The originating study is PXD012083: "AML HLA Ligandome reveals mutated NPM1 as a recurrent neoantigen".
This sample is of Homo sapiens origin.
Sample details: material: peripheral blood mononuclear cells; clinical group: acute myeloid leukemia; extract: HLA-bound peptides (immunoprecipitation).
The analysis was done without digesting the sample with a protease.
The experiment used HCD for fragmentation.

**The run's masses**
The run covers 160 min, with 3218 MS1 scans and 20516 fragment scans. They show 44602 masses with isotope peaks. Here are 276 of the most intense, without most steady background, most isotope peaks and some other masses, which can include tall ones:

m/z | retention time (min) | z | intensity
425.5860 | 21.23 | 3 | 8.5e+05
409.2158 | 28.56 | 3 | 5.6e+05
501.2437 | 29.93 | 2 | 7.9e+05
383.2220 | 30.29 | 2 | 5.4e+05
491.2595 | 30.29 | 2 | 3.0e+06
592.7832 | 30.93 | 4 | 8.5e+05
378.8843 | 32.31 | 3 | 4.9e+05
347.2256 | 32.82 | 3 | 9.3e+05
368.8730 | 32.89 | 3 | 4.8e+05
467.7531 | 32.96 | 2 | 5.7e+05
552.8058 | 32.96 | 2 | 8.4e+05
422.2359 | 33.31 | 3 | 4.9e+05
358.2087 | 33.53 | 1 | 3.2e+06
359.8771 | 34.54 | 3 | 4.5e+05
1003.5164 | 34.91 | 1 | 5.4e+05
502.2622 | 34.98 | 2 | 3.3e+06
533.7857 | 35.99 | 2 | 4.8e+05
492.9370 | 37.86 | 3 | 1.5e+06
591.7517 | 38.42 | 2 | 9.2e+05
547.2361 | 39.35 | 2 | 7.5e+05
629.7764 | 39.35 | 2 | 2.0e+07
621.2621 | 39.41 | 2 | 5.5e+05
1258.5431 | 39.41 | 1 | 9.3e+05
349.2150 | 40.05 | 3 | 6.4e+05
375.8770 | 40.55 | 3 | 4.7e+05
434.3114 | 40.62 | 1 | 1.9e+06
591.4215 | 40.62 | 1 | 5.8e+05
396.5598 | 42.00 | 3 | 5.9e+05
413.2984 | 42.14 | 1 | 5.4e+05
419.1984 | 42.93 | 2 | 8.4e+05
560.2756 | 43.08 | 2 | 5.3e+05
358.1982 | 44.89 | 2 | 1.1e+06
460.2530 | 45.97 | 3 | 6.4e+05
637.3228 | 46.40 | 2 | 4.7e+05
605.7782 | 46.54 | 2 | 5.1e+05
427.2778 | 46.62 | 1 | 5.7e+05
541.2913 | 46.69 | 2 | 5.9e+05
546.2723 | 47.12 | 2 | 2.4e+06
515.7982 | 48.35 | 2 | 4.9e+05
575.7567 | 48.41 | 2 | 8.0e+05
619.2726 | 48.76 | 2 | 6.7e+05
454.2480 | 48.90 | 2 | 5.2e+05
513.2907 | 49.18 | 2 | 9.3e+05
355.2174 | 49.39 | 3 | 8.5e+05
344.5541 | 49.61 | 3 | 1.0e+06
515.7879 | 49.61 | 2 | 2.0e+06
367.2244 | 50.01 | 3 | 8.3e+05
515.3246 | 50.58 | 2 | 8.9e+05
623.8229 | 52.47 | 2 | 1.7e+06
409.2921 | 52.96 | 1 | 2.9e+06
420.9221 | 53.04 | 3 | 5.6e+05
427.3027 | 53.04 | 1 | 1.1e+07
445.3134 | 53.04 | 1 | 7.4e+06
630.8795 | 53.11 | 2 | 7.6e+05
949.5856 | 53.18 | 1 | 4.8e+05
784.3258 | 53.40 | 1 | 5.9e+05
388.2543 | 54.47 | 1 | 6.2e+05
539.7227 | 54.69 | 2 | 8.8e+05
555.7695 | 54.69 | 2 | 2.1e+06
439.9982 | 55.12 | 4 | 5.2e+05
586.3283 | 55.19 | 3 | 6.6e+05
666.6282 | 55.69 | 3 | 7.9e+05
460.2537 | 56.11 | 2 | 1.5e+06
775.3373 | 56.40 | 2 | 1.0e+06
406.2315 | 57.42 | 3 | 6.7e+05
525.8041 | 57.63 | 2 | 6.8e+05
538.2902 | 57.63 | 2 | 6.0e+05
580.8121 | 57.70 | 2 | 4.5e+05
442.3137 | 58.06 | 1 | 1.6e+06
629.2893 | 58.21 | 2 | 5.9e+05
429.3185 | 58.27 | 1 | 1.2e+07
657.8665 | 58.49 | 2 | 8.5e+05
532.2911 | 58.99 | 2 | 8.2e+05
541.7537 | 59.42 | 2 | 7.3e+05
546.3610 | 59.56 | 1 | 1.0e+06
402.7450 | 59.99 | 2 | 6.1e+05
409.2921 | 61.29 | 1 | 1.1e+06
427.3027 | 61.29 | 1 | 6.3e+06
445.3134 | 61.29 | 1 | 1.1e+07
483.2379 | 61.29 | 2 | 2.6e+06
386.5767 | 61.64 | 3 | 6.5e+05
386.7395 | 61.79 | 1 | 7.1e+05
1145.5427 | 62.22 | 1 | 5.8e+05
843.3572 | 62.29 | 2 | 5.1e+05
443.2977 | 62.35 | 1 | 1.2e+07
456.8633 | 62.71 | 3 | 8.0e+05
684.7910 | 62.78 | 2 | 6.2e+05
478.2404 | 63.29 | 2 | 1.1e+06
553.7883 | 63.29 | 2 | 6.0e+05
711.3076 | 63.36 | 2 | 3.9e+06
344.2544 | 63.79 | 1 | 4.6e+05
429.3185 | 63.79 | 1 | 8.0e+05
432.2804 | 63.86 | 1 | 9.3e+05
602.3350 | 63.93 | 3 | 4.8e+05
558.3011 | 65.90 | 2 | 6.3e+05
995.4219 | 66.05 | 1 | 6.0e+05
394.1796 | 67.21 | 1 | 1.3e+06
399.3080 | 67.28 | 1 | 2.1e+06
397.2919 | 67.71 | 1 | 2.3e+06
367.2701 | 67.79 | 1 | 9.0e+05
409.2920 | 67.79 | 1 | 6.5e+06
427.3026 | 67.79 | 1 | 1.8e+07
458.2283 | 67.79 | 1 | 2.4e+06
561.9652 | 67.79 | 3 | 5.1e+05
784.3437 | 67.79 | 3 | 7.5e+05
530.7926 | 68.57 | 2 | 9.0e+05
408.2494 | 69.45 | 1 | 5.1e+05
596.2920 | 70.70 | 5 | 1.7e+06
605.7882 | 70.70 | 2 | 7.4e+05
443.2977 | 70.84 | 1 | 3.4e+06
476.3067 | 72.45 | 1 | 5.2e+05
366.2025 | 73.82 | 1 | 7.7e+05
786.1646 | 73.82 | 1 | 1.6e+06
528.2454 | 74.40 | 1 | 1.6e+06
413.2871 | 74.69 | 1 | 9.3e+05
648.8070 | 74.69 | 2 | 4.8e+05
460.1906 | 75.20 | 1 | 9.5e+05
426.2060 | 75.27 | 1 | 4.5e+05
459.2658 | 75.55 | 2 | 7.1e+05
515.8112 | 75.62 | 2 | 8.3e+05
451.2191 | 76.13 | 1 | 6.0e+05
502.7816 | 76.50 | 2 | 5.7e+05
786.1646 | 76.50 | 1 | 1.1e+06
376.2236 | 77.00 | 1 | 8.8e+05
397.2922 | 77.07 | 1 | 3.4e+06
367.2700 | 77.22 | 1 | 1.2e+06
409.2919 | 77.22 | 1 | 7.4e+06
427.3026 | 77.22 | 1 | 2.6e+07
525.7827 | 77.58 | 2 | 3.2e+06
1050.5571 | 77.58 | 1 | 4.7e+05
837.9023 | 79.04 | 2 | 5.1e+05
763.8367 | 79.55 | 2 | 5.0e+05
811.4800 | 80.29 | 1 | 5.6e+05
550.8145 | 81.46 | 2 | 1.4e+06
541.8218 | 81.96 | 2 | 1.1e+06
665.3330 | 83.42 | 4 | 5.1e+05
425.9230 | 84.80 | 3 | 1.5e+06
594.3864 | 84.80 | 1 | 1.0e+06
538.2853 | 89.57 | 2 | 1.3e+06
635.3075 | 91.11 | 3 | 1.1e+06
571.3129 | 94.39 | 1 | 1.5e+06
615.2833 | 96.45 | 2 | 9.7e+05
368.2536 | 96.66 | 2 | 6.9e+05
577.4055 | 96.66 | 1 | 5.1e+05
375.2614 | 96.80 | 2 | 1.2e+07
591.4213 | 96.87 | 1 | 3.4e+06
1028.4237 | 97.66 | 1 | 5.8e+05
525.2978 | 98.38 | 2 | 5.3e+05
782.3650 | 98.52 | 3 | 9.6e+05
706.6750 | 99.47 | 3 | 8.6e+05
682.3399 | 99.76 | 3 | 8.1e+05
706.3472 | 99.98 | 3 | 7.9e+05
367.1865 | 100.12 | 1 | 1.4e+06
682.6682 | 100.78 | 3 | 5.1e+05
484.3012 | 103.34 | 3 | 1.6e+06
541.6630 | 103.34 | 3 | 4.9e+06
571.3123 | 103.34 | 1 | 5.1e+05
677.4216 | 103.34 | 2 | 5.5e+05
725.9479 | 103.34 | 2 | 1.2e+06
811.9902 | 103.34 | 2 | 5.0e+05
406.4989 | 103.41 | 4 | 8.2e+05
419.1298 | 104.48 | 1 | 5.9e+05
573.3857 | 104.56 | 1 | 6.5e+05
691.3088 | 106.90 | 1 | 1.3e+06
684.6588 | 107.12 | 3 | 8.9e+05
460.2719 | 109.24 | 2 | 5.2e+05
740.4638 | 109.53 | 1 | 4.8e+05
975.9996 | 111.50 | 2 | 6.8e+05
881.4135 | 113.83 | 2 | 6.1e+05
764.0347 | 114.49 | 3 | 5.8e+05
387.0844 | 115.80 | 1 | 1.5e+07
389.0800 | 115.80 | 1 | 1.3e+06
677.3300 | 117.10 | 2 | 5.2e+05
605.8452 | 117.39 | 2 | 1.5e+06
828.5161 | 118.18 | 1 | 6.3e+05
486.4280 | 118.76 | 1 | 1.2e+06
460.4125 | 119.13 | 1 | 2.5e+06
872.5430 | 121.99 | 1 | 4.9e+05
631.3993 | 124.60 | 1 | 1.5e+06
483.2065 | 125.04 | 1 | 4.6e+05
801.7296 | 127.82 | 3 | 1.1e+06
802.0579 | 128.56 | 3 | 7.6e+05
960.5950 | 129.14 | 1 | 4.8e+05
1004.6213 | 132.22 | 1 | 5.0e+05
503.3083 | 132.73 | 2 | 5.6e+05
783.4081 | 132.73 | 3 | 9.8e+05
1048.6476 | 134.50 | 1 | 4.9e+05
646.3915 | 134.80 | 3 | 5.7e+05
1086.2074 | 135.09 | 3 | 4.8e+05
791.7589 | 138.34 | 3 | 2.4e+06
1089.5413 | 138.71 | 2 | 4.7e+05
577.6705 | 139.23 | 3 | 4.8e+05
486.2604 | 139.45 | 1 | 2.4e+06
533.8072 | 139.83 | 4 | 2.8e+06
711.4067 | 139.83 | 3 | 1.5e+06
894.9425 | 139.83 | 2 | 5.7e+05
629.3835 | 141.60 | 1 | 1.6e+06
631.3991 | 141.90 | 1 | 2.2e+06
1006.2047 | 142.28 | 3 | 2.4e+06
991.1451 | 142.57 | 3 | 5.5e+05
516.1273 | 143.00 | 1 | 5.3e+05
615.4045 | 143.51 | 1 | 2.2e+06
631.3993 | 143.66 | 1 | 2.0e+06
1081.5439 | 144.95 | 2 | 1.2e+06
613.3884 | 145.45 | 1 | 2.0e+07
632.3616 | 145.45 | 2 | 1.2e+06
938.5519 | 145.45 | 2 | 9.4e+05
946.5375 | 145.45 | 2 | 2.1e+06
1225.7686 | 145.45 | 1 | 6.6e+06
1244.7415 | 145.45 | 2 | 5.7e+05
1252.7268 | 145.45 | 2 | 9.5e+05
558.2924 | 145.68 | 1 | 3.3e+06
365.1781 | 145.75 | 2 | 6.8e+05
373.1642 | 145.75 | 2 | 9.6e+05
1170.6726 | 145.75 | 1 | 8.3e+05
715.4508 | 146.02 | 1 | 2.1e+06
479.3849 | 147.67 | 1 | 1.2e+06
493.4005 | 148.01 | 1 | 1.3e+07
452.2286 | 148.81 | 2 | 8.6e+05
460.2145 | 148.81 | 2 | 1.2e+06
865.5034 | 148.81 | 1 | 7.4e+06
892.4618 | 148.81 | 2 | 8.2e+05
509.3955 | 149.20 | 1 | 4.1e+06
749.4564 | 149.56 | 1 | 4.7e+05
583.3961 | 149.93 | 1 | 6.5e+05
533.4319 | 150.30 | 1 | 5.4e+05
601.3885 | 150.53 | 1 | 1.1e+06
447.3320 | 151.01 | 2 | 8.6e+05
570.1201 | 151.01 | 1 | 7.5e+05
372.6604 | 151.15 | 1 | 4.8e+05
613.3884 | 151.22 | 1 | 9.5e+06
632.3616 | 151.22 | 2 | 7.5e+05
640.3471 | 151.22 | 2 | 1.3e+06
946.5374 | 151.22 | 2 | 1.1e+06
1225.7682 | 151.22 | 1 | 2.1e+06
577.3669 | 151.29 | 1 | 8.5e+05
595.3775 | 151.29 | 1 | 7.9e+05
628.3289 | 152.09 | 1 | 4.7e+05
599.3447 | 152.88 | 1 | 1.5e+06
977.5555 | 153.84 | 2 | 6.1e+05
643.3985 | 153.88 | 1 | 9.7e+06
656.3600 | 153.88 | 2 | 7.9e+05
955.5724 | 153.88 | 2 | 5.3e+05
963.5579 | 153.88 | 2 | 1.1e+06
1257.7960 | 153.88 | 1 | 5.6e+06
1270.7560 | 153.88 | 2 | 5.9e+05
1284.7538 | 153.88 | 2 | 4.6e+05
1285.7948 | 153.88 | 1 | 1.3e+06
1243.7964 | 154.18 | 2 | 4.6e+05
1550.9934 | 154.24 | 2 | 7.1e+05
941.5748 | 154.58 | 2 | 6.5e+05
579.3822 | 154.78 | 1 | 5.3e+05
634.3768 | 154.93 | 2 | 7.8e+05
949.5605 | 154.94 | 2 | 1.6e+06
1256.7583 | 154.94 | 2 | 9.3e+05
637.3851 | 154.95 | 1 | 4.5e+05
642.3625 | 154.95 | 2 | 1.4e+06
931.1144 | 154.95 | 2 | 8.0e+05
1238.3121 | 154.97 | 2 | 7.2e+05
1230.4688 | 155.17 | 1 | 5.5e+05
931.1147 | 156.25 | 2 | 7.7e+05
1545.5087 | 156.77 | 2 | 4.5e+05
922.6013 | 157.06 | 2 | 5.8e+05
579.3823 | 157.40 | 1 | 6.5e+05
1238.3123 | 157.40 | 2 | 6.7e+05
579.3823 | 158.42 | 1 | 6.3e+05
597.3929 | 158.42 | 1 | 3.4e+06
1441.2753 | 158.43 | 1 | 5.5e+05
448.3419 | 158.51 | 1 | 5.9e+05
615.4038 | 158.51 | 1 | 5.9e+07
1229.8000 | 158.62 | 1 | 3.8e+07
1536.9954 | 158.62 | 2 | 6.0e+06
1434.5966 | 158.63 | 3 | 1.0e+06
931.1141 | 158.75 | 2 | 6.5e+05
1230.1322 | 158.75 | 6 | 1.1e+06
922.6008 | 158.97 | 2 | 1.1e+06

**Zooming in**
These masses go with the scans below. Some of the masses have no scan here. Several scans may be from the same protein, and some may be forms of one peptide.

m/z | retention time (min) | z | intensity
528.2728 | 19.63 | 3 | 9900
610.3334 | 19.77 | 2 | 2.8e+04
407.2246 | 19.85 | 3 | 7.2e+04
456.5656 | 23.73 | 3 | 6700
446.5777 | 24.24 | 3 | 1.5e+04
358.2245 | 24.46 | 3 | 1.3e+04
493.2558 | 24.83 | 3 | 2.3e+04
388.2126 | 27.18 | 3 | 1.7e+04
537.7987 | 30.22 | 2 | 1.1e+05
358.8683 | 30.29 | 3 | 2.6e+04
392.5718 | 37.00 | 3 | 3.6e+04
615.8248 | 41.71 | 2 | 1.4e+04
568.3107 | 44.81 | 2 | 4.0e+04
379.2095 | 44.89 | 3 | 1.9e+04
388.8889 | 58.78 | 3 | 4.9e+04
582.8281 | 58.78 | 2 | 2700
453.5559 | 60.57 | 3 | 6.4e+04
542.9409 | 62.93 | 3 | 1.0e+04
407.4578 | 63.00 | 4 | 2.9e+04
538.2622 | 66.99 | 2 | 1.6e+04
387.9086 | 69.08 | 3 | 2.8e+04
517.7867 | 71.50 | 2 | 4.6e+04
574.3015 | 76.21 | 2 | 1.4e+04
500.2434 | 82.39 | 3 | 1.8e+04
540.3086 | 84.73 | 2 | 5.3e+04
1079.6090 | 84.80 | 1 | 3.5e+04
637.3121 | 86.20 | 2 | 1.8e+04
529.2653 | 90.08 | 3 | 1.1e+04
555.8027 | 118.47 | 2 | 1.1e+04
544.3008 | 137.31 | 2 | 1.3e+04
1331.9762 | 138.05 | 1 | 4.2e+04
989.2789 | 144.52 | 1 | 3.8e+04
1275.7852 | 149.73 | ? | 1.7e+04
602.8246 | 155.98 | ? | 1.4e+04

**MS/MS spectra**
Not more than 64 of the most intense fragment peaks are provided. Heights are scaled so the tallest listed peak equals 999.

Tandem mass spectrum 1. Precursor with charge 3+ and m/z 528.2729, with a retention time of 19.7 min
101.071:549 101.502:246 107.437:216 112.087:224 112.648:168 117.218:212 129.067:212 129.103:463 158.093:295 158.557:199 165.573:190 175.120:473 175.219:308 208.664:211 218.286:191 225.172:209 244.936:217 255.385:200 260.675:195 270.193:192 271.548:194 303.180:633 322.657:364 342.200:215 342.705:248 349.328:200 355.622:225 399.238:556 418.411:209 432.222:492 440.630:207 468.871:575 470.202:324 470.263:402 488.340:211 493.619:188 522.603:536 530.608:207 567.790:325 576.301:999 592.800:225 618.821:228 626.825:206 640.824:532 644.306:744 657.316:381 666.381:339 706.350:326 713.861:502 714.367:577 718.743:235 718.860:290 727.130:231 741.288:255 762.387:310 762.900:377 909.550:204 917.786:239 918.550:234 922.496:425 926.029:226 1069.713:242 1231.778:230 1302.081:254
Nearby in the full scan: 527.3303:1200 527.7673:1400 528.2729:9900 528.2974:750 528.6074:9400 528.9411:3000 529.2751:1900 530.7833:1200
Interpreted peaks:
m/z 101.071: imm(Q)
m/z 112.087: imm(R-NH3)
m/z 158.093: y1-NH3+
m/z 175.120: y1+
m/z 270.193: b2+
m/z 303.180: y2+
m/z 322.657: y5++
m/z 342.200: b5++
m/z 399.238: b3+
m/z 432.222: y3+
m/z 470.263: b7++
m/z 522.603: precursor-NH3+++
m/z 567.790: b9-NH3++
m/z 576.301: b9++
m/z 592.800: y9++
m/z 640.824: b10++
m/z 644.306: y5+
m/z 657.316: y10++
m/z 666.381: b5-NH3+
m/z 713.861: y11++
m/z 714.367: y11++ 13C
m/z 922.496: b7-NH3+
Match: RLEQRQQPDEQR (99%)
Protein: Heterogeneous nuclear ribonucleoprotein L (HNRNPL, P14866)

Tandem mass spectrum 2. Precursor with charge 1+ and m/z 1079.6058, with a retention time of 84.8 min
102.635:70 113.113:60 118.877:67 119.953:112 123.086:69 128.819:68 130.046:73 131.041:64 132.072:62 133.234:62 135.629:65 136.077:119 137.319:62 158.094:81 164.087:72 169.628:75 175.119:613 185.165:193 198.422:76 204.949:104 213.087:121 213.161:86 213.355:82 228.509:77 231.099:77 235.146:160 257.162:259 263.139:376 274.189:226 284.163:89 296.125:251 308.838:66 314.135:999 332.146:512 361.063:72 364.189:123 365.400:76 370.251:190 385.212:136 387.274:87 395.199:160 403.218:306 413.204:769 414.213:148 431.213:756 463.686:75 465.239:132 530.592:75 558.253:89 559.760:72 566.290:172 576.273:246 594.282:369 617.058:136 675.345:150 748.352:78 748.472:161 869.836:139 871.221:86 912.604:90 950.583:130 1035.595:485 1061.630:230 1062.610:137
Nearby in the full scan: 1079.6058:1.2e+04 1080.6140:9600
Interpreted peaks:
m/z 136.077: imm(Y)
m/z 175.119: y1+
m/z 231.099: b2+
m/z 274.189: y2+
m/z 332.146: b3+
m/z 364.189: internal TVY
m/z 387.274: y3+
m/z 413.204: b4-H2O+
m/z 431.213: b4+
m/z 465.239: internal TTVY
m/z 566.290: a5+
m/z 576.273: b5-H2O+
m/z 594.282: b5+
m/z 675.345: b6-H2O+
m/z 748.472: y6+
m/z 950.583: y8+
m/z 1062.610: precursor-NH3+
Match: ETTVYVIVR (99%)
Protein: Phosphoinositide 3-kinase adapter protein 1 (PIK3AP1, Q6ZUJ8)

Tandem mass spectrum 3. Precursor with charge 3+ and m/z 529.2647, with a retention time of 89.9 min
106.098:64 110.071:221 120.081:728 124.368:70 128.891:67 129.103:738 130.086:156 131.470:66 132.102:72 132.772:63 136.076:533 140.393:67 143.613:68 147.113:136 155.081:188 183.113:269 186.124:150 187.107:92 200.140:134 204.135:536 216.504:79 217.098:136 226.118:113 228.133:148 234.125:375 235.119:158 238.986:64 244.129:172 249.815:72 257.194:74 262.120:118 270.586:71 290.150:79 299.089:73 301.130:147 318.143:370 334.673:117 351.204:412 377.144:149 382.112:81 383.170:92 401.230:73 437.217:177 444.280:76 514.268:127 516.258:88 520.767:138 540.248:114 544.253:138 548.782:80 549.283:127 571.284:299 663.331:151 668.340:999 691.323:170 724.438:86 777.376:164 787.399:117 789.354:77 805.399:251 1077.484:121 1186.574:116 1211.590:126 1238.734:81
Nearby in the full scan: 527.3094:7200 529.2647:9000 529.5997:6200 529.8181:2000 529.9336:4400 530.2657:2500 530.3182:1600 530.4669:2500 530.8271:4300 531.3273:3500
Interpreted peaks:
m/z 110.071: imm(H)
m/z 120.081: imm(F)
m/z 129.103: y1-H2O+
m/z 130.086: y1-NH3+
m/z 136.076: imm(Y)
m/z 147.113: y1+
m/z 155.081: internal PG
m/z 186.124: y2-H2O+
m/z 187.107: y2-NH3+
m/z 200.140: a2+
m/z 204.135: y2+
m/z 228.133: b2+
m/z 234.125: internal NF-CO
m/z 235.119: internal HP
m/z 244.129: internal DK
m/z 262.120: internal NF
m/z 301.130: internal YH
m/z 318.143: internal PGY
m/z 334.673: y6++
m/z 351.204: y3+
m/z 377.144: internal NFD
m/z 514.268: y4+
m/z 544.253: internal DKYH
m/z 548.782: y9++
m/z 571.284: y5+
m/z 668.340: y6+
m/z 805.399: y7+
m/z 1211.590: y10+
Match: INFDKYHPGYFGK (99%)
Protein: Large ribosomal subunit protein uL15 (RPL27A, P46776)

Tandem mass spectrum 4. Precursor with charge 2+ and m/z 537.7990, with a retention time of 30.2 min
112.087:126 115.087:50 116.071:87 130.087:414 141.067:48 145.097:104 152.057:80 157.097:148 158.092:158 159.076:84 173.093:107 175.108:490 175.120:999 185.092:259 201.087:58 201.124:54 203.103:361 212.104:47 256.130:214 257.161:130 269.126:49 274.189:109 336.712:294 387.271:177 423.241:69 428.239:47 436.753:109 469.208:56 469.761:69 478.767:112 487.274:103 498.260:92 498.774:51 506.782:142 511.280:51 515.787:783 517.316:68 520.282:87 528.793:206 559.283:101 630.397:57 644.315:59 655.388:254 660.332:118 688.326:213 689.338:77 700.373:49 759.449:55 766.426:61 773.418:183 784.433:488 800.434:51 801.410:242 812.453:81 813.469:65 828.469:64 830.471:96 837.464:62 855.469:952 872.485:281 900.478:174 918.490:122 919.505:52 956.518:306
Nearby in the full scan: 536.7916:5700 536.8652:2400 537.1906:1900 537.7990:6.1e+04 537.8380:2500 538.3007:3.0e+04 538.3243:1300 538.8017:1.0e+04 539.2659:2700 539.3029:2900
Interpreted peaks:
m/z 112.087: imm(R-NH3)
m/z 145.097: internal TA-CO
m/z 158.092: y1-NH3+
m/z 173.093: internal TA
m/z 175.108: a2+
m/z 175.120: y1+
m/z 185.092: b2-H2O+
m/z 201.087: internal AE
m/z 203.103: b2+
m/z 256.130: b3-H2O+
m/z 257.161: y2-NH3+
m/z 274.189: y2+
m/z 336.712: y5++
m/z 387.271: y3+
m/z 428.239: y7-NH3++
m/z 436.753: y7++
m/z 478.767: y8-NH3++
m/z 487.274: y8++
m/z 528.793: precursor-H2O++
m/z 559.283: b5+
m/z 655.388: y5-NH3+
m/z 660.332: a6+
m/z 688.326: b6+
m/z 773.418: a7+
m/z 784.433: y6-NH3+
m/z 801.410: b7+
m/z 855.469: y7-NH3+
m/z 872.485: y7+
m/z 900.478: b8+
m/z 956.518: y8-NH3+
Match: TTAEREIVR (99%)
Protein: Actin, cytoplasmic 2 (ACTG1, P63261) (or a close relative)

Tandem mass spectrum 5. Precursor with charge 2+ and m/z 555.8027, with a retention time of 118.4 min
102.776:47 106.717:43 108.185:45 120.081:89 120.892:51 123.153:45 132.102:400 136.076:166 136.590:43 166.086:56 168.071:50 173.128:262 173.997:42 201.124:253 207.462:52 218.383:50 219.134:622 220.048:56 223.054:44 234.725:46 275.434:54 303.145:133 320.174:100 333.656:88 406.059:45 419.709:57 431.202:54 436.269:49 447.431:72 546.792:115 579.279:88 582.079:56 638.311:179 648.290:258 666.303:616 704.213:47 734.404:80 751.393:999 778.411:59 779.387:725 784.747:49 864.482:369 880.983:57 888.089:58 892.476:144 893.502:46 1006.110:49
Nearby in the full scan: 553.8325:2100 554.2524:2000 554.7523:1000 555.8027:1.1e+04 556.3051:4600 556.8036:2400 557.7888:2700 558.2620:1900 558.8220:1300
Interpreted peaks:
m/z 132.102: y1+
m/z 136.076: imm(Y)
m/z 201.124: y2-H2O+
m/z 219.134: y2+
m/z 303.145: b2-NH3+
m/z 320.174: b2+
m/z 333.656: b5++
m/z 431.202: b3-NH3+
m/z 546.792: precursor-H2O++
m/z 638.311: a5+
m/z 648.290: b5-H2O+
m/z 666.303: b5+
m/z 751.393: a6+
m/z 779.387: b6+
m/z 864.482: a7+
m/z 892.476: b7+
Match: YRQMSIISL (99%)
Protein: Dedicator of cytokinesis protein 2 (DOCK2, Q92608)

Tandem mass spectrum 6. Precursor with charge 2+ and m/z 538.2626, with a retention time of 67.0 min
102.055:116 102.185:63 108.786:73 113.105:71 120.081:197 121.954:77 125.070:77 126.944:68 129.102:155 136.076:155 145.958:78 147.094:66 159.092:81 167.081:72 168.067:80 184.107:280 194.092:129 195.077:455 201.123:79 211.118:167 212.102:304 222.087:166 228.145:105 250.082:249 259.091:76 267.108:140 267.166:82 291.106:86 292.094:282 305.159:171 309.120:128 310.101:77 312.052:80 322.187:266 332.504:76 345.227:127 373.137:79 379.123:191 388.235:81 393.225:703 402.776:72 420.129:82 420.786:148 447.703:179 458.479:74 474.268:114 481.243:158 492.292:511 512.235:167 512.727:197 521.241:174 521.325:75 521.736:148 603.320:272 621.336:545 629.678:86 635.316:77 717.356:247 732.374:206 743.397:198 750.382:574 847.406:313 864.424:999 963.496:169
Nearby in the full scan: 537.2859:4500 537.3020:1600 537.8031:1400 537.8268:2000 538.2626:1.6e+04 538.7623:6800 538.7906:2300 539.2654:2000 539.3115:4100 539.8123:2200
Interpreted peaks:
m/z 102.055: imm(E)
m/z 120.081: imm(F)
m/z 184.107: a2+
m/z 194.092: b2-H2O+
m/z 195.077: b2-NH3+
m/z 212.102: b2+
m/z 228.145: internal AR
m/z 259.091: internal EE
m/z 305.159: y2-NH3+
m/z 309.120: b3-NH3+
m/z 322.187: y2+
m/z 373.137: internal NEE
m/z 393.225: y3+
m/z 481.243: y8++
m/z 492.292: y4+
m/z 603.320: y5-H2O+
m/z 621.336: y5+
m/z 732.374: y6-H2O+
m/z 750.382: y6+
m/z 847.406: y7-NH3+
m/z 864.424: y7+
Match: NPNEEVARF (99%)
Protein: Folate receptor alpha (FOLR1, P15328) (or a close relative)

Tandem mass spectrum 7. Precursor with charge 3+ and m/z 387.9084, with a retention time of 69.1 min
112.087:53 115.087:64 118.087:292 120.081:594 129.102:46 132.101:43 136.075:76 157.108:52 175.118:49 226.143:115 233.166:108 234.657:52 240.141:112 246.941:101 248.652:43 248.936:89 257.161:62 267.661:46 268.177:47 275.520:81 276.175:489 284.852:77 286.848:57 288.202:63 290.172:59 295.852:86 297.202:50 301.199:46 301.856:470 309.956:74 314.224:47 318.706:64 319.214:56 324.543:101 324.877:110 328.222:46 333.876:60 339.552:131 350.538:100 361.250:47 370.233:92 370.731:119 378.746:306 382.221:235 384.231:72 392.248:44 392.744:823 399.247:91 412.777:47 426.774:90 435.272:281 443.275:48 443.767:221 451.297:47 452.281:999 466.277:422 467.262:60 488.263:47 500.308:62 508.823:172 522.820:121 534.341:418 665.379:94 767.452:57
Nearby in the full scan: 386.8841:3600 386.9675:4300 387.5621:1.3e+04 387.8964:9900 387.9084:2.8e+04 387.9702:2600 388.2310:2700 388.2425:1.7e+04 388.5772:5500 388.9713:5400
Interpreted peaks:
m/z 112.087: imm(R-NH3)
m/z 118.087: y1+
m/z 120.081: imm(F)
m/z 157.108: b2++
m/z 319.214: b5-H2O++
m/z 328.222: b5++
m/z 384.231: b6-NH3++
m/z 392.744: b6++
m/z 466.277: b7++
m/z 522.820: b8++
m/z 767.452: b6-NH3+
Match: RRIKTEFLV (99%)
Protein: Fidgetin-like protein 1 (FIGNL1, Q6PIW4) (or a close relative)

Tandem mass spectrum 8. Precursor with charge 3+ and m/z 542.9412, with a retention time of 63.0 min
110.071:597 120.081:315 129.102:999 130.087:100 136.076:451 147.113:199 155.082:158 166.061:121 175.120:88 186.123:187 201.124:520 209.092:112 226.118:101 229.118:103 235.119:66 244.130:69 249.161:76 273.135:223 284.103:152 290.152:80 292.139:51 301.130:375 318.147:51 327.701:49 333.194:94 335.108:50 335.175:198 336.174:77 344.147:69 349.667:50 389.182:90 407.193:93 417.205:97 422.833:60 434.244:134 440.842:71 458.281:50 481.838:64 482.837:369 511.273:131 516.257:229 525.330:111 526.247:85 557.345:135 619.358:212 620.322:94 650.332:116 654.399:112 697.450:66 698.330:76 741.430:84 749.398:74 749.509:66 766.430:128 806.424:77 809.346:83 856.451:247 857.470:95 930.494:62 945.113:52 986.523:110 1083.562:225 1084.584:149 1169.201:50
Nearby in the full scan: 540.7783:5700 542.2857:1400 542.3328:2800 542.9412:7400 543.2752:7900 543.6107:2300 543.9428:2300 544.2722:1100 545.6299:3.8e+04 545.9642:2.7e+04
Interpreted peaks:
m/z 110.071: imm(H)
m/z 120.081: imm(F)
m/z 129.102: y1-H2O+
m/z 130.087: y1-NH3+
m/z 136.076: imm(Y)
m/z 147.113: y1+
m/z 226.118: b2-H2O+
m/z 244.130: b2+
m/z 292.139: internal HPG
m/z 318.147: y3-NH3+
m/z 333.194: internal FGK
m/z 335.175: y3+
m/z 349.667: b6++
m/z 389.182: b3-H2O+
m/z 407.193: b3+
m/z 434.244: y4+
m/z 526.247: b4-H2O+
m/z 619.358: y6+
m/z 650.332: internal PGYFGK
m/z 698.330: b6+
m/z 749.398: y7-NH3+
m/z 766.430: y7+
m/z 986.523: y9+
m/z 1083.562: y10+
Match: DKYHPGYFGKVGMK (99%)
Protein: Large ribosomal subunit protein uL15 (RPL27A, P46776)

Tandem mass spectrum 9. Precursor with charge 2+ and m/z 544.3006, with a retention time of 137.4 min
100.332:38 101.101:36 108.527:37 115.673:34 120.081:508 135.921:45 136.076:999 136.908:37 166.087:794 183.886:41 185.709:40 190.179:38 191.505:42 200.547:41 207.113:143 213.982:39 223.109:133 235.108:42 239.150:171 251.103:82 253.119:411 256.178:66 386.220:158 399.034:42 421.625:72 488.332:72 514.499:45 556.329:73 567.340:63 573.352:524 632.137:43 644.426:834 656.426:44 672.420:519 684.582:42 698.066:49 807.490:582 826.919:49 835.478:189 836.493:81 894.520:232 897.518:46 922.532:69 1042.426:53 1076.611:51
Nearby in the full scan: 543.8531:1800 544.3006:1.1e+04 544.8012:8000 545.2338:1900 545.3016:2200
Interpreted peaks:
m/z 120.081: imm(F)
m/z 136.076: imm(Y)
m/z 166.087: y1+
m/z 223.109: internal YS-CO
m/z 235.108: y2-H2O+
m/z 239.150: b2-NH3+
m/z 251.103: internal YS
m/z 253.119: y2+
m/z 256.178: b2+
m/z 386.220: b3-NH3+
m/z 556.329: b5-NH3+
m/z 573.352: b5+
m/z 644.426: a6+
m/z 672.420: b6+
m/z 807.490: a7+
m/z 835.478: b7+
Match: VRFLGVYSF (99%)
Protein: Phospholipid phosphatase-related protein type 2 (PLPPR2, Q96GM1)

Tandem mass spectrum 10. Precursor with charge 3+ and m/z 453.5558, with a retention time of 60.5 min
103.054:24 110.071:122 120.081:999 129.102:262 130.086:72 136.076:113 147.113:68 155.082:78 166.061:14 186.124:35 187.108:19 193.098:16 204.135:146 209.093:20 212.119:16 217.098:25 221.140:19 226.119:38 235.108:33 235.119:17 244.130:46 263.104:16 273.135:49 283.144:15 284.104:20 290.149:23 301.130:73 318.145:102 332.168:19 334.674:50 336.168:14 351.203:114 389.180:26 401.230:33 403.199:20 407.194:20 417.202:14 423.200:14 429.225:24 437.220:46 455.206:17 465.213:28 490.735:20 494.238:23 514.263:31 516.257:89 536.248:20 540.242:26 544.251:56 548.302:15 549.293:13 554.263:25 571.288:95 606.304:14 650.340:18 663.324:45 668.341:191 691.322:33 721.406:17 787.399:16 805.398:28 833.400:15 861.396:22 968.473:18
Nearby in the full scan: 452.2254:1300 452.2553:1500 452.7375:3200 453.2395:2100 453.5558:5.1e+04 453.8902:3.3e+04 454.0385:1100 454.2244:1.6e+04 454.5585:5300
Against scan 3, this peptide measures about 227.13 Da lighter. The peaks in common include that scan's y1+, y2+, y3+, y4+, y5+, y6+, y6++ and y7+.
Interpreted peaks:
m/z 110.071: imm(H)
m/z 120.081: imm(F)
m/z 129.102: y1-H2O+
m/z 130.086: y1-NH3+
m/z 136.076: imm(Y)
m/z 147.113: y1+
m/z 155.082: internal PG
m/z 186.124: y2-H2O+
m/z 187.108: y2-NH3+
m/z 204.135: y2+
m/z 235.108: a2+
m/z 235.119: internal HP
m/z 244.130: internal DK
m/z 263.104: b2+
m/z 273.135: internal YH-CO
m/z 301.130: internal YH
m/z 318.145: internal PGY
m/z 334.674: y6++
m/z 351.203: y3+
m/z 403.199: y7++
m/z 407.194: internal DKY
m/z 423.200: b7++
m/z 429.225: internal KYH
m/z 455.206: internal YHPG
m/z 465.213: internal PGYF
m/z 514.263: y4+
m/z 536.248: b4-H2O+
m/z 544.251: internal DKYH
m/z 554.263: b4+
m/z 571.288: y5+
m/z 663.324: a5+
m/z 668.341: y6+
m/z 691.322: b5+
m/z 805.398: y7+
m/z 968.473: y8+
Match: FDKYHPGYFGK (99%)
Protein: Large ribosomal subunit protein uL15 (RPL27A, P46776)

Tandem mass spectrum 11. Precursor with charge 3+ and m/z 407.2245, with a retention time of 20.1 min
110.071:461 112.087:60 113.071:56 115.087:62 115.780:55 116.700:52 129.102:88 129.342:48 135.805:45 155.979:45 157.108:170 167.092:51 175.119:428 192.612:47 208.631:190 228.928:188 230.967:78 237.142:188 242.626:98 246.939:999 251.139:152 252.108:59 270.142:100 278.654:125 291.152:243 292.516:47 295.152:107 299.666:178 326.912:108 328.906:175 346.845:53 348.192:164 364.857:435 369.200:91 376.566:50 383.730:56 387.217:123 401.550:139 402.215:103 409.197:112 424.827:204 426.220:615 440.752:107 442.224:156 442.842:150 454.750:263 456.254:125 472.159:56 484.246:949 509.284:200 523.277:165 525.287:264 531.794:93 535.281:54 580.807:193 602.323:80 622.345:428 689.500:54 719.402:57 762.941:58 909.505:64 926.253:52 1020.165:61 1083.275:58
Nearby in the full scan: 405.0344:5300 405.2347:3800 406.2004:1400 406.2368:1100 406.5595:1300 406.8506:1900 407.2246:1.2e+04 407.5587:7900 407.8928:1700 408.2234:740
Interpreted peaks:
m/z 110.071: imm(H)
m/z 112.087: imm(R-NH3)
m/z 157.108: b2++
m/z 175.119: y1+
m/z 242.626: b4-NH3++
m/z 251.139: b4++
m/z 252.108: internal GGH
m/z 291.152: b5-NH3++
m/z 295.152: y2-NH3+
m/z 299.666: b5++
m/z 348.192: b6++
m/z 369.200: y3+
m/z 401.550: precursor-NH3+++
m/z 409.197: y4-NH3+
m/z 426.220: y4+
m/z 442.224: internal RMGP
m/z 454.750: b9++
m/z 484.246: b4-NH3+
m/z 523.277: b10++
m/z 525.287: y5+
m/z 622.345: y6+
m/z 719.402: y7+
Match: RRMGPPVGGHR (99%)
Protein: Heterogeneous nuclear ribonucleoprotein L (HNRNPL, P14866)

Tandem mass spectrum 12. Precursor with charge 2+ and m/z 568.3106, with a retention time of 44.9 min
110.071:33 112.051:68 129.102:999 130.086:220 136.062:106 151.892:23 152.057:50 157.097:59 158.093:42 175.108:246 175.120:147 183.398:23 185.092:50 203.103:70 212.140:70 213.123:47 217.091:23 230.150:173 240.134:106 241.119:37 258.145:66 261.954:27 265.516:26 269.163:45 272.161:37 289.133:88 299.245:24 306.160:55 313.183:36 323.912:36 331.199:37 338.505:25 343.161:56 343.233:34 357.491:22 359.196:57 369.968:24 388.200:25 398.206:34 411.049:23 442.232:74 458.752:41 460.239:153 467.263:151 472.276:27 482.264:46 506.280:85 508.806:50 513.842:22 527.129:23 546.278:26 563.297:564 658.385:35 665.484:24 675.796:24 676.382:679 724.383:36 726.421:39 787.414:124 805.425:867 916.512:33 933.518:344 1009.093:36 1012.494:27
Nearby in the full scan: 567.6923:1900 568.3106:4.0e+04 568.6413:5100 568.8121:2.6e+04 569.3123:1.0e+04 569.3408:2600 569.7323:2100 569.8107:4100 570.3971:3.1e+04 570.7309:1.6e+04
Interpreted peaks:
m/z 158.093: y1-NH3+
m/z 175.108: a2+
m/z 175.120: y1+
m/z 185.092: b2-H2O+
m/z 203.103: b2+
m/z 212.140: internal TK-H2O
m/z 230.150: internal TK
m/z 240.134: internal KE-H2O
m/z 258.145: internal KE
m/z 272.161: internal LGT
m/z 289.133: y2-NH3+
m/z 306.160: y2+
m/z 331.199: b3+
m/z 359.196: internal TKE
m/z 388.200: y3-NH3+
m/z 442.232: b4-H2O+
m/z 458.752: y8-NH3++
m/z 460.239: b4+
m/z 467.263: y8++
m/z 472.276: internal TKEL
m/z 506.280: y4+
m/z 563.297: y5+
m/z 676.382: y6+
m/z 787.414: y7-H2O+
m/z 805.425: y7+
m/z 933.518: y8+
Match: TTKELGTVMR (99%)
Protein: Calmodulin-1 (CALM1, P0DP23)

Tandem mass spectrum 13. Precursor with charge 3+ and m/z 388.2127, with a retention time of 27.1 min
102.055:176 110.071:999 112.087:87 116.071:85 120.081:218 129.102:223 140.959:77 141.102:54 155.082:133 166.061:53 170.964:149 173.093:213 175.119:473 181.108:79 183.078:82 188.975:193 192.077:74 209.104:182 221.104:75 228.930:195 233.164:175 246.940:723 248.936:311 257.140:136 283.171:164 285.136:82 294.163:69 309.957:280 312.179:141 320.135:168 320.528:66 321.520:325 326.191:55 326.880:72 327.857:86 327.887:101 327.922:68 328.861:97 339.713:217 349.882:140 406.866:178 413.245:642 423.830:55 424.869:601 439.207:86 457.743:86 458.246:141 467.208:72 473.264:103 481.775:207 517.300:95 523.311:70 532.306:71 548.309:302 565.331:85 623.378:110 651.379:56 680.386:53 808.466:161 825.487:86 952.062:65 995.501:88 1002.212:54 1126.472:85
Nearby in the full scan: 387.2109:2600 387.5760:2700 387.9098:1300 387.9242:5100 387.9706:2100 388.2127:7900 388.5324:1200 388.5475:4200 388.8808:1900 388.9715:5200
Interpreted peaks:
m/z 102.055: a1+
m/z 110.071: imm(H)
m/z 112.087: imm(R-NH3)
m/z 120.081: imm(F)
m/z 173.093: a2+
m/z 175.119: y1+
m/z 181.108: internal AH-CO
m/z 183.078: b2-H2O+
m/z 209.104: internal AH
m/z 257.140: internal HF-CO
m/z 283.171: y4++
m/z 285.136: internal HF
m/z 312.179: y2+
m/z 320.135: b3-H2O+
m/z 321.520: y7+++
m/z 339.713: y5++
m/z 413.245: y6++
m/z 467.208: b4-H2O+
m/z 473.264: y7-NH3++
m/z 481.775: y7++
m/z 517.300: y8++
m/z 548.309: y4-NH3+
m/z 565.331: y4+
m/z 808.466: y6-NH3+
m/z 825.487: y6+
Match: EAHFLPRHR (99%)
Protein: Male-specific lethal 1 homolog (MSL1, Q68DK7)

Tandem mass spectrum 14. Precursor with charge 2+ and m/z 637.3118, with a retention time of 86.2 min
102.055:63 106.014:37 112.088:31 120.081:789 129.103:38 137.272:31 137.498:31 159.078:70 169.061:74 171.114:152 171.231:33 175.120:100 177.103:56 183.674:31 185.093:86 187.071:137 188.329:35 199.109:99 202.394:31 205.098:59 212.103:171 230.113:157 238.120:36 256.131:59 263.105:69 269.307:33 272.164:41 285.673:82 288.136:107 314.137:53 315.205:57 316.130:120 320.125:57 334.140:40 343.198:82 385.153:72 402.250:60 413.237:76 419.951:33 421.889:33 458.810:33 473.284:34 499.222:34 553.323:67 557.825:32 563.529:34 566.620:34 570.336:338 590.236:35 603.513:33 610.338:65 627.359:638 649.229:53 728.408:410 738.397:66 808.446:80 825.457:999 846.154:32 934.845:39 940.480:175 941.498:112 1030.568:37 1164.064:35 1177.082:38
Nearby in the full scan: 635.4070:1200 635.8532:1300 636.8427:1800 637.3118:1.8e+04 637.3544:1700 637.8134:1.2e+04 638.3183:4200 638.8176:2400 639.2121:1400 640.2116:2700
Interpreted peaks:
m/z 102.055: a1+
m/z 112.088: imm(R-NH3)
m/z 120.081: imm(F)
m/z 159.078: a2+
m/z 169.061: b2-H2O+
m/z 171.114: internal GL
m/z 175.120: y1+
m/z 177.103: internal GF-CO
m/z 187.071: b2+
m/z 199.109: internal PT
m/z 205.098: internal GF
m/z 238.120: internal PTG-H2O
m/z 256.131: internal PTG
m/z 263.105: internal FD
m/z 285.673: y6++
m/z 314.137: internal DPT
m/z 316.130: b3-H2O+
m/z 320.125: internal GFD
m/z 334.140: b3+
m/z 402.250: y4+
m/z 413.237: y9++
m/z 473.284: y5+
m/z 570.336: y6+
m/z 610.338: y7-NH3+
m/z 627.359: y7+
m/z 728.408: y8+
m/z 825.457: y9+
m/z 940.480: y10+
Match: EGFDPTGPAGLGR (99%)
Protein: Histone-lysine N-methyltransferase EHMT1 (EHMT1, Q9H9B1)

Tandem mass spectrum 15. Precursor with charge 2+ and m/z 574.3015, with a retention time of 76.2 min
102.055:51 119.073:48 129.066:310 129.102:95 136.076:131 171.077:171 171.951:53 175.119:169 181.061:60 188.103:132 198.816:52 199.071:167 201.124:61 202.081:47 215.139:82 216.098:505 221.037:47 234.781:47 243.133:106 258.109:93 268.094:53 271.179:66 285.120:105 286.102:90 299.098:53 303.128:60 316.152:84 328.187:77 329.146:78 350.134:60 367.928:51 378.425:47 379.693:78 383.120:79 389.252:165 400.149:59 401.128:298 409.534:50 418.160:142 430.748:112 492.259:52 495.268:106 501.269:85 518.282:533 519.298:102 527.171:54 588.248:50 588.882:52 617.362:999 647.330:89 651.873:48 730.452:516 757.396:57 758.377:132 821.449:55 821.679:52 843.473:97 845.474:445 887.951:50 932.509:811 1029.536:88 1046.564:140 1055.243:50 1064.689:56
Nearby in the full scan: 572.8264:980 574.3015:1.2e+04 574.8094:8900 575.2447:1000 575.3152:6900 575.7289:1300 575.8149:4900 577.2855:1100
Interpreted peaks:
m/z 102.055: imm(E)
m/z 175.119: y1+
m/z 188.103: a2+
m/z 199.071: b2-NH3+
m/z 202.081: internal NS
m/z 215.139: internal TL
m/z 216.098: b2+
m/z 271.179: y2-NH3+
m/z 285.120: b3-H2O+
m/z 286.102: b3-NH3+
m/z 303.128: b3+
m/z 316.152: internal SDI
m/z 328.187: internal DIV
m/z 389.252: y3+
m/z 400.149: b4-H2O+
m/z 401.128: b4-NH3+
m/z 418.160: b4+
m/z 501.269: y4-NH3+
m/z 617.362: y5+
m/z 730.452: y6+
m/z 845.474: y7+
m/z 932.509: y8+
m/z 1029.536: y9-NH3+
m/z 1046.564: y9+
Match: TNSDIVETLR (99%)
Protein: Myocyte-specific enhancer factor 2C (MEF2C, Q06413)

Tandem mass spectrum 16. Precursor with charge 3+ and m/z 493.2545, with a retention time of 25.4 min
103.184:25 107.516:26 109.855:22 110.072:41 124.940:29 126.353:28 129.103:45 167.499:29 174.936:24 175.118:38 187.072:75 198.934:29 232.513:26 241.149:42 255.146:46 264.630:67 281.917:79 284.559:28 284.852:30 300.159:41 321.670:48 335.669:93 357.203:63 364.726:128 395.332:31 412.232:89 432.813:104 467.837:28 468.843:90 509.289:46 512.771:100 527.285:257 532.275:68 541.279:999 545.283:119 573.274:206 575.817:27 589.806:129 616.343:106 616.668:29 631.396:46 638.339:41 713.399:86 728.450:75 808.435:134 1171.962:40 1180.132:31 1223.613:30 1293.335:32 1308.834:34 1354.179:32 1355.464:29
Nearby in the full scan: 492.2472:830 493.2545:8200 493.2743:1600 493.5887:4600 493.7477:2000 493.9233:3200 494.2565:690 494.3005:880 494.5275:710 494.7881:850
Interpreted peaks:
m/z 300.159: y3+
m/z 335.669: b7++
m/z 412.232: internal RSAP
m/z 509.289: internal PPTRG
m/z 512.771: b10++
m/z 532.275: y11++
m/z 541.279: b11++
m/z 545.283: a6+
m/z 573.274: b6+
m/z 589.806: b12++
m/z 638.339: b13++
m/z 808.435: y8+
Match: GNSRSAPPTRGPPPS (99%)
Protein: RNA-binding motif protein, X chromosome (RBMX, P38159)

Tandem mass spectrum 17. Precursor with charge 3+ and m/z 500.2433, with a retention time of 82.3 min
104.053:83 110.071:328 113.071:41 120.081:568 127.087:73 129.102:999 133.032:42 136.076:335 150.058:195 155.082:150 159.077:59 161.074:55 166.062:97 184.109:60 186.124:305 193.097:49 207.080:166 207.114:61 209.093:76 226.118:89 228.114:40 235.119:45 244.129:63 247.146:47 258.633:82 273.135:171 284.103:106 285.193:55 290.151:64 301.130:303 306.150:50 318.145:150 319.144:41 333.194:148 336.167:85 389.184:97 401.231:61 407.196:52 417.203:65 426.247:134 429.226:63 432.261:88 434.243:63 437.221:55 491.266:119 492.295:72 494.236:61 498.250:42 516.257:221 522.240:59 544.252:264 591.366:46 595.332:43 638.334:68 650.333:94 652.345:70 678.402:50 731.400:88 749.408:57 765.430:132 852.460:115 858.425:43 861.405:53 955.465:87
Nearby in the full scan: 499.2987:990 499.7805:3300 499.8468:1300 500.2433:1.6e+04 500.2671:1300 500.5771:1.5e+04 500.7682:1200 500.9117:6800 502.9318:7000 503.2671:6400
Against scan 8, the neutral mass is about 128.09 Da lighter. The peaks in common include that scan's b2+ and b3+. Shifted by that mass: scan 8's y3+ to 207.080 (y2+ here), y4+ to 306.150 (y3+ here), y6+ to 491.266 (y5+ here), y7+ to 638.334 (y6+ here), y9+ to 858.425 (y8+ here).
Interpreted peaks:
m/z 104.053: imm(M)
m/z 110.071: imm(H)
m/z 120.081: imm(F)
m/z 136.076: imm(Y)
m/z 150.058: y1+
m/z 207.080: y2+
m/z 226.118: b2-H2O+
m/z 244.129: b2+
m/z 285.193: internal GKV
m/z 306.150: y3+
m/z 318.145: internal PGY
m/z 333.194: internal FGK
m/z 389.184: b3-H2O+
m/z 407.196: b3+
m/z 429.226: internal KYH
m/z 432.261: internal FGKV
m/z 434.243: y4+
m/z 491.266: y5+
m/z 494.236: precursor-H2O+++
m/z 516.257: a4+
m/z 522.240: internal PGYFG
m/z 544.252: b4+
m/z 638.334: y6+
m/z 650.333: internal PGYFGK
m/z 858.425: y8+
m/z 955.465: y9+
Match: DKYHPGYFGKVGM (99%)
Protein: Large ribosomal subunit protein uL15 (RPL27A, P46776)

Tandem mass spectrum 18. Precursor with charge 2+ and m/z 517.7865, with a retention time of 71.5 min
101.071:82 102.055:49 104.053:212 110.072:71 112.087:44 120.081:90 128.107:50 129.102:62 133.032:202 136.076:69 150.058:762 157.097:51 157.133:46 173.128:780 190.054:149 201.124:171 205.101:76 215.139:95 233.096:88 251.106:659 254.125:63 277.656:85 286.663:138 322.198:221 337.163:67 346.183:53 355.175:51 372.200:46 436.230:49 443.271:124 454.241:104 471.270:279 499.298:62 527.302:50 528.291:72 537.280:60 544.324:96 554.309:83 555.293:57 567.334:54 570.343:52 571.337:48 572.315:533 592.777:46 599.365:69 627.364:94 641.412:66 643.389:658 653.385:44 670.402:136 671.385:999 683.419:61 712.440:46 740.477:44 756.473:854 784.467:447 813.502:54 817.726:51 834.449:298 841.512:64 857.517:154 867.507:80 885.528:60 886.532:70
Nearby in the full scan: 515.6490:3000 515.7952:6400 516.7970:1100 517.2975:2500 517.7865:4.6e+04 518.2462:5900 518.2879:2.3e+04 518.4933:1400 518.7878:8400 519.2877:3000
Interpreted peaks:
m/z 104.053: imm(M)
m/z 112.087: imm(R-NH3)
m/z 150.058: y1+
m/z 173.128: a2+
m/z 201.124: b2+
m/z 215.139: internal IT
m/z 233.096: y2-H2O+
m/z 251.106: y2+
m/z 277.656: b5-H2O++
m/z 286.663: b5++
m/z 346.183: y3-H2O+
m/z 372.200: internal NRT
m/z 443.271: a4+
m/z 454.241: b4-NH3+
m/z 471.270: b4+
m/z 544.324: a5+
m/z 554.309: b5-H2O+
m/z 555.293: b5-NH3+
m/z 572.315: b5+
m/z 643.389: a6+
m/z 671.385: b6+
m/z 756.473: a7+
m/z 784.467: b7+
m/z 834.449: y7+
m/z 867.507: b8-H2O+
Match: TVNRTVITM (99%)
Protein: Dedicator of cytokinesis protein 2 (DOCK2, Q92608)

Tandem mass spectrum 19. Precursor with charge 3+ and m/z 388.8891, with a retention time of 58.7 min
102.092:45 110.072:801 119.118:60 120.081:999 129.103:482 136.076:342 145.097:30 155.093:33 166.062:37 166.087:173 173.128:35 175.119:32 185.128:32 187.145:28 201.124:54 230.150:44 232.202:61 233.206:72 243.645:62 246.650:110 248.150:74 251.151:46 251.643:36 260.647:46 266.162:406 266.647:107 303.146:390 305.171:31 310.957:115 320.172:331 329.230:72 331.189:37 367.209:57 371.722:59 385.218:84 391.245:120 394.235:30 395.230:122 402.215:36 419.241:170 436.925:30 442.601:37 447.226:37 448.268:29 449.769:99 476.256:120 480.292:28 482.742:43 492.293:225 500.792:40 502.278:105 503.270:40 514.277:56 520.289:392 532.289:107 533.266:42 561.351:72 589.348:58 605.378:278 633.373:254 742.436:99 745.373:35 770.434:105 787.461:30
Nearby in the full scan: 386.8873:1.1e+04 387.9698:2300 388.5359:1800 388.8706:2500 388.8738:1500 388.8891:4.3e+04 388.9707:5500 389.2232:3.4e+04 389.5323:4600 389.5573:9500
Interpreted peaks:
m/z 110.072: imm(H)
m/z 120.081: imm(F)
m/z 136.076: imm(Y)
m/z 166.087: y1+
m/z 173.128: internal VT-CO
m/z 201.124: internal VT
m/z 230.150: internal KT
m/z 251.151: internal IH
m/z 251.643: b4-H2O++
m/z 260.647: b4++
m/z 266.162: internal HK
m/z 266.647: y4++
m/z 303.146: b2-NH3+
m/z 320.172: b2+
m/z 367.209: internal HKT
m/z 391.245: a3+
m/z 395.230: y3+
m/z 402.215: b3-NH3+
m/z 419.241: b3+
m/z 449.769: b7++
m/z 480.292: internal TIHK
m/z 492.293: y8-H2O++
m/z 502.278: b4-H2O+
m/z 514.277: y4-H2O+
m/z 520.289: b4+
m/z 532.289: y4+
m/z 605.378: a5+
m/z 633.373: b5+
m/z 742.436: a6+
m/z 770.434: b6+
Match: YRVTIHKTF (99%)
Protein: Pre-mRNA-processing-splicing factor 8 (PRPF8, Q6P2Q9)

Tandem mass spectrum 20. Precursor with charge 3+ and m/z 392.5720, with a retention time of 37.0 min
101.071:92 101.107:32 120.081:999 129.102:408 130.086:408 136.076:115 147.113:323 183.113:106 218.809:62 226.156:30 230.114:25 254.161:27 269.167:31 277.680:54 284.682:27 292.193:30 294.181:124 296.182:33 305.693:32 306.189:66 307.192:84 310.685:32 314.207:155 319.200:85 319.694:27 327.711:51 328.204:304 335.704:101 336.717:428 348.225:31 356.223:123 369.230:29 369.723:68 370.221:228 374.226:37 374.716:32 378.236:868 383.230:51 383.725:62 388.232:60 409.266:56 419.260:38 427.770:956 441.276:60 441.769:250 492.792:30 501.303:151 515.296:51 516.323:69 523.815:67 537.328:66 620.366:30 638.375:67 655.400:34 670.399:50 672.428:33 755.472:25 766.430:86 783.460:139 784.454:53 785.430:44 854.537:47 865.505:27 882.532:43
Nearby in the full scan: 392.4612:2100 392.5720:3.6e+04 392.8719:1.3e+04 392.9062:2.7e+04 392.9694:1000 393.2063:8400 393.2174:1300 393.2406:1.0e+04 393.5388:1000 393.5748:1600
Interpreted peaks:
m/z 101.071: imm(Q)
m/z 101.107: imm(K)
m/z 120.081: imm(F)
m/z 129.102: y1-H2O+
m/z 130.086: y1-NH3+
m/z 147.113: y1+
m/z 230.114: internal QT
m/z 269.167: b4-NH3++
m/z 277.680: b4++
m/z 294.181: y2+
m/z 296.182: b2-NH3+
m/z 319.200: b5-H2O++
m/z 319.694: b5-NH3++
m/z 328.204: b5++
m/z 383.230: b6-H2O++
m/z 383.725: b6-NH3++
m/z 409.266: b3-NH3+
m/z 441.769: b7++
m/z 501.303: y8-H2O++
m/z 537.328: b4-NH3+
m/z 638.375: b5-NH3+
m/z 655.400: b5+
m/z 766.430: b6-NH3+
m/z 783.460: b6+
m/z 854.537: a7+
m/z 865.505: b7-NH3+
m/z 882.532: b7+
Match: RRLQTQVFK (99%)
Protein: Small ribosomal subunit protein uS4 (RPS9, P46781)

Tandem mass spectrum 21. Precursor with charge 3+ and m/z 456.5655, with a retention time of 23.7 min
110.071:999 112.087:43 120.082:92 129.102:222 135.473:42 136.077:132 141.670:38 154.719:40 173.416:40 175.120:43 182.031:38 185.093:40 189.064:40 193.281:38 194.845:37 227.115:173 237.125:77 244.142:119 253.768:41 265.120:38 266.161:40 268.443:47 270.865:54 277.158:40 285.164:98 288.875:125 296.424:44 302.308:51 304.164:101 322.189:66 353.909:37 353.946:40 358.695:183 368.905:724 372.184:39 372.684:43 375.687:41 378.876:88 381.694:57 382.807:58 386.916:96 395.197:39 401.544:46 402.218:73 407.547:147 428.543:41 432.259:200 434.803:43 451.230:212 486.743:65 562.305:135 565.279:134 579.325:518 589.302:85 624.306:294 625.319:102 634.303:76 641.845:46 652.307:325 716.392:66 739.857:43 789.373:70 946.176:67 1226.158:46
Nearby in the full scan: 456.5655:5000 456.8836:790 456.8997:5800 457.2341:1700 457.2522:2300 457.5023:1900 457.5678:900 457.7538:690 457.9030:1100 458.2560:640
Interpreted peaks:
m/z 110.071: imm(H)
m/z 112.087: imm(R-NH3)
m/z 120.082: imm(F)
m/z 136.077: imm(Y)
m/z 227.115: b2-NH3+
m/z 237.125: internal YT-CO
m/z 244.142: b2+
m/z 265.120: internal YT
m/z 266.161: internal HK
m/z 322.189: y2+
m/z 358.695: y5++
m/z 402.218: y6++
m/z 451.230: y3+
m/z 562.305: y4-NH3+
m/z 565.279: b5+
m/z 579.325: y4+
m/z 634.303: b6-H2O+
m/z 652.307: b6+
m/z 716.392: y5+
m/z 789.373: b7+
Match: SRYTGSHKERF (99%)
Protein: Tubulin polymerization-promoting protein family member 3 (TPPP3, Q9BW30)

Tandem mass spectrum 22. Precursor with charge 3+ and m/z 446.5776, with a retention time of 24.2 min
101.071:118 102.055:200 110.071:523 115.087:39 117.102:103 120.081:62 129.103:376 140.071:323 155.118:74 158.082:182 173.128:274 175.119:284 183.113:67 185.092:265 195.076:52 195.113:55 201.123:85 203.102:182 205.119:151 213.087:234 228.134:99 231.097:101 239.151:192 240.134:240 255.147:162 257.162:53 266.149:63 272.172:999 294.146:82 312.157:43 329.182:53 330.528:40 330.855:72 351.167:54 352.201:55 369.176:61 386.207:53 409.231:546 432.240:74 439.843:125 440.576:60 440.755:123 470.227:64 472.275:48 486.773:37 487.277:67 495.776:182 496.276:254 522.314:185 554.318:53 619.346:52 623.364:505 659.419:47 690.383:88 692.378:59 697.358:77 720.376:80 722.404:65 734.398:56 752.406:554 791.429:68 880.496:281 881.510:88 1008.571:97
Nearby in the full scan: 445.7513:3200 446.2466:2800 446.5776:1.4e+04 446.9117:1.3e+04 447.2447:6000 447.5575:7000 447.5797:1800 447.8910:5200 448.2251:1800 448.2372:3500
Interpreted peaks:
m/z 101.071: imm(Q)
m/z 102.055: a1+
m/z 110.071: imm(H)
m/z 173.128: internal TV-CO
m/z 175.119: y1+
m/z 183.113: internal TV-H2O
m/z 201.123: internal TV
m/z 203.102: a2+
m/z 205.119: y3++
m/z 213.087: b2-H2O+
m/z 228.134: internal VQ
m/z 231.097: b2+
m/z 255.147: y2-NH3+
m/z 257.162: internal QK
m/z 272.172: y2+
m/z 312.157: b3-H2O+
m/z 329.182: internal TVQ
m/z 352.201: internal TIH
m/z 409.231: y3+
m/z 432.240: y7-NH3++
m/z 440.576: precursor-H2O+++
m/z 440.755: y7++
m/z 472.275: internal KETI
m/z 495.776: y8-H2O++
m/z 496.276: y8-NH3++
m/z 522.314: y4+
m/z 554.318: y9++
m/z 623.364: y5+
m/z 697.358: b6-H2O+
m/z 734.398: y6-H2O+
m/z 752.406: y6+
m/z 880.496: y7+
m/z 1008.571: y8+
Match: ETVQKETIHPR (99%)
Protein: Pre-mRNA-processing-splicing factor 8 (PRPF8, Q6P2Q9)

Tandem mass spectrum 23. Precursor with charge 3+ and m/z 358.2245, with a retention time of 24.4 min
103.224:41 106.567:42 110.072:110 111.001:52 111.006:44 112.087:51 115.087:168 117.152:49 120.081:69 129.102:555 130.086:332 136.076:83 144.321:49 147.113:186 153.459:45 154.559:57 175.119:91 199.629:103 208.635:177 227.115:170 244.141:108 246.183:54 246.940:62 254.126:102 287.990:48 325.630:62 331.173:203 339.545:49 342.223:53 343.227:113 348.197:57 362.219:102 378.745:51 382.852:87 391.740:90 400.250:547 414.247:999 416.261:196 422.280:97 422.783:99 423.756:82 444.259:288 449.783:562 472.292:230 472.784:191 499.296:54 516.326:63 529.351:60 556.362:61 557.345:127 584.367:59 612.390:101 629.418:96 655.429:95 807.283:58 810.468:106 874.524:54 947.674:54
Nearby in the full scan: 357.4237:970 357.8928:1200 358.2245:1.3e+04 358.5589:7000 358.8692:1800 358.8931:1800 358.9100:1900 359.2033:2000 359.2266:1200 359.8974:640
Interpreted peaks:
m/z 112.087: imm(R-NH3)
m/z 129.102: y1-H2O+
m/z 130.086: y1-NH3+
m/z 147.113: y1+
m/z 227.115: b2-NH3+
m/z 244.141: b2+
m/z 246.183: y2+
m/z 331.173: b3+
m/z 414.247: b7++
m/z 416.261: a4+
m/z 444.259: b4+
m/z 499.296: y4-NH3+
m/z 516.326: y4+
m/z 529.351: a5+
m/z 557.345: b5+
m/z 612.390: y5-NH3+
m/z 629.418: y5+
m/z 810.468: b7-NH3+
Match: SRSIIRNVK (99%)
Protein: Small ribosomal subunit protein eS28 (RPS28, P62857)

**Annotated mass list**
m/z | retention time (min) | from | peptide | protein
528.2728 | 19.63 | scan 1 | RLEQRQQPDEQR | HNRNPL
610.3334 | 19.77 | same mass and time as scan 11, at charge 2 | RRMGPPVGGHR | HNRNPL
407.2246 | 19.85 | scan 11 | RRMGPPVGGHR | HNRNPL
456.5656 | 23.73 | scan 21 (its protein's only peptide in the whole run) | SRYTGSHKERF | TPPP3 (rests on one peptide)
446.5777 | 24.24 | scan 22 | ETVQKETIHPR | PRPF8
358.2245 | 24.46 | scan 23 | SRSIIRNVK | RPS28
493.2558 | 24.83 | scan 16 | GNSRSAPPTRGPPPS | RBMX
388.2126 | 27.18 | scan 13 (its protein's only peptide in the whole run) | EAHFLPRHR | MSL1 (rests on one peptide)
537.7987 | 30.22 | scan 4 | TTAEREIVR | ACTG1 (or a close relative)
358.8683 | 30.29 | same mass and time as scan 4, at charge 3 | TTAEREIVR | ACTG1 (or a close relative)
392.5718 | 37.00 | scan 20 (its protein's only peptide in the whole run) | RRLQTQVFK | RPS9 (rests on one peptide)
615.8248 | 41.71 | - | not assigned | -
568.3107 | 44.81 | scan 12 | TTKELGTVMR | CALM1
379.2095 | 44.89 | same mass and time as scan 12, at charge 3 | TTKELGTVMR | CALM1
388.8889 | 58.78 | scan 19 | YRVTIHKTF | PRPF8
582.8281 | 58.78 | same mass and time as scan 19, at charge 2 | YRVTIHKTF | PRPF8
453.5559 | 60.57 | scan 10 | FDKYHPGYFGK | RPL27A
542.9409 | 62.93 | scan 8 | DKYHPGYFGKVGMK | RPL27A
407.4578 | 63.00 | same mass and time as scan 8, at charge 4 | DKYHPGYFGKVGMK | RPL27A
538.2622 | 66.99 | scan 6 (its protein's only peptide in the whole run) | NPNEEVARF | FOLR1 (or a close relative) (rests on one peptide)
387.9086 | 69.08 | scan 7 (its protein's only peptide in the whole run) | RRIKTEFLV | FIGNL1 (or a close relative) (rests on one peptide)
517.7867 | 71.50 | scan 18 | TVNRTVITM | DOCK2
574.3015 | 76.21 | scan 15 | TNSDIVETLR | MEF2C
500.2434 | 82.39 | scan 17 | DKYHPGYFGKVGM | RPL27A
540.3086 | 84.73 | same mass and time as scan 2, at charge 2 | ETTVYVIVR | PIK3AP1
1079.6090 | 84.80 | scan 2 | ETTVYVIVR | PIK3AP1
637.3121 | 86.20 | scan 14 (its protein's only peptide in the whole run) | EGFDPTGPAGLGR | EHMT1 (rests on one peptide)
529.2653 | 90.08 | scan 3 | INFDKYHPGYFGK | RPL27A
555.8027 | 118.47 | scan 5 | YRQMSIISL | DOCK2
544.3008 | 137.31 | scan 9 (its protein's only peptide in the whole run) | VRFLGVYSF | PLPPR2 (rests on one peptide)
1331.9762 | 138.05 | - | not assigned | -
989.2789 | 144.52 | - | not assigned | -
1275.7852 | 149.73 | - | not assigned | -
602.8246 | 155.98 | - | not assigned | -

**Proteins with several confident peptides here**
- Scans 1 and 11: 2 peptides of Heterogeneous nuclear ribonucleoprotein L (HNRNPL, P14866). These scans cover residues 15-26 and 343-353 of its 589 residues.
- Scans 3, 8, 10 and 17: 4 peptides of Large ribosomal subunit protein uL15 (RPL27A, P46776). These scans cover residues 43-59 of its 148 residues.
- Scans 5 and 18: 2 peptides of Dedicator of cytokinesis protein 2 (DOCK2, Q92608). These scans cover residues 918-926 and 1640-1648 of its 1830 residues.
- Scans 19 and 22: 2 peptides of Pre-mRNA-processing-splicing factor 8 (PRPF8, Q6P2Q9). These scans cover residues 1607-1617 and 1786-1794 of its 2335 residues.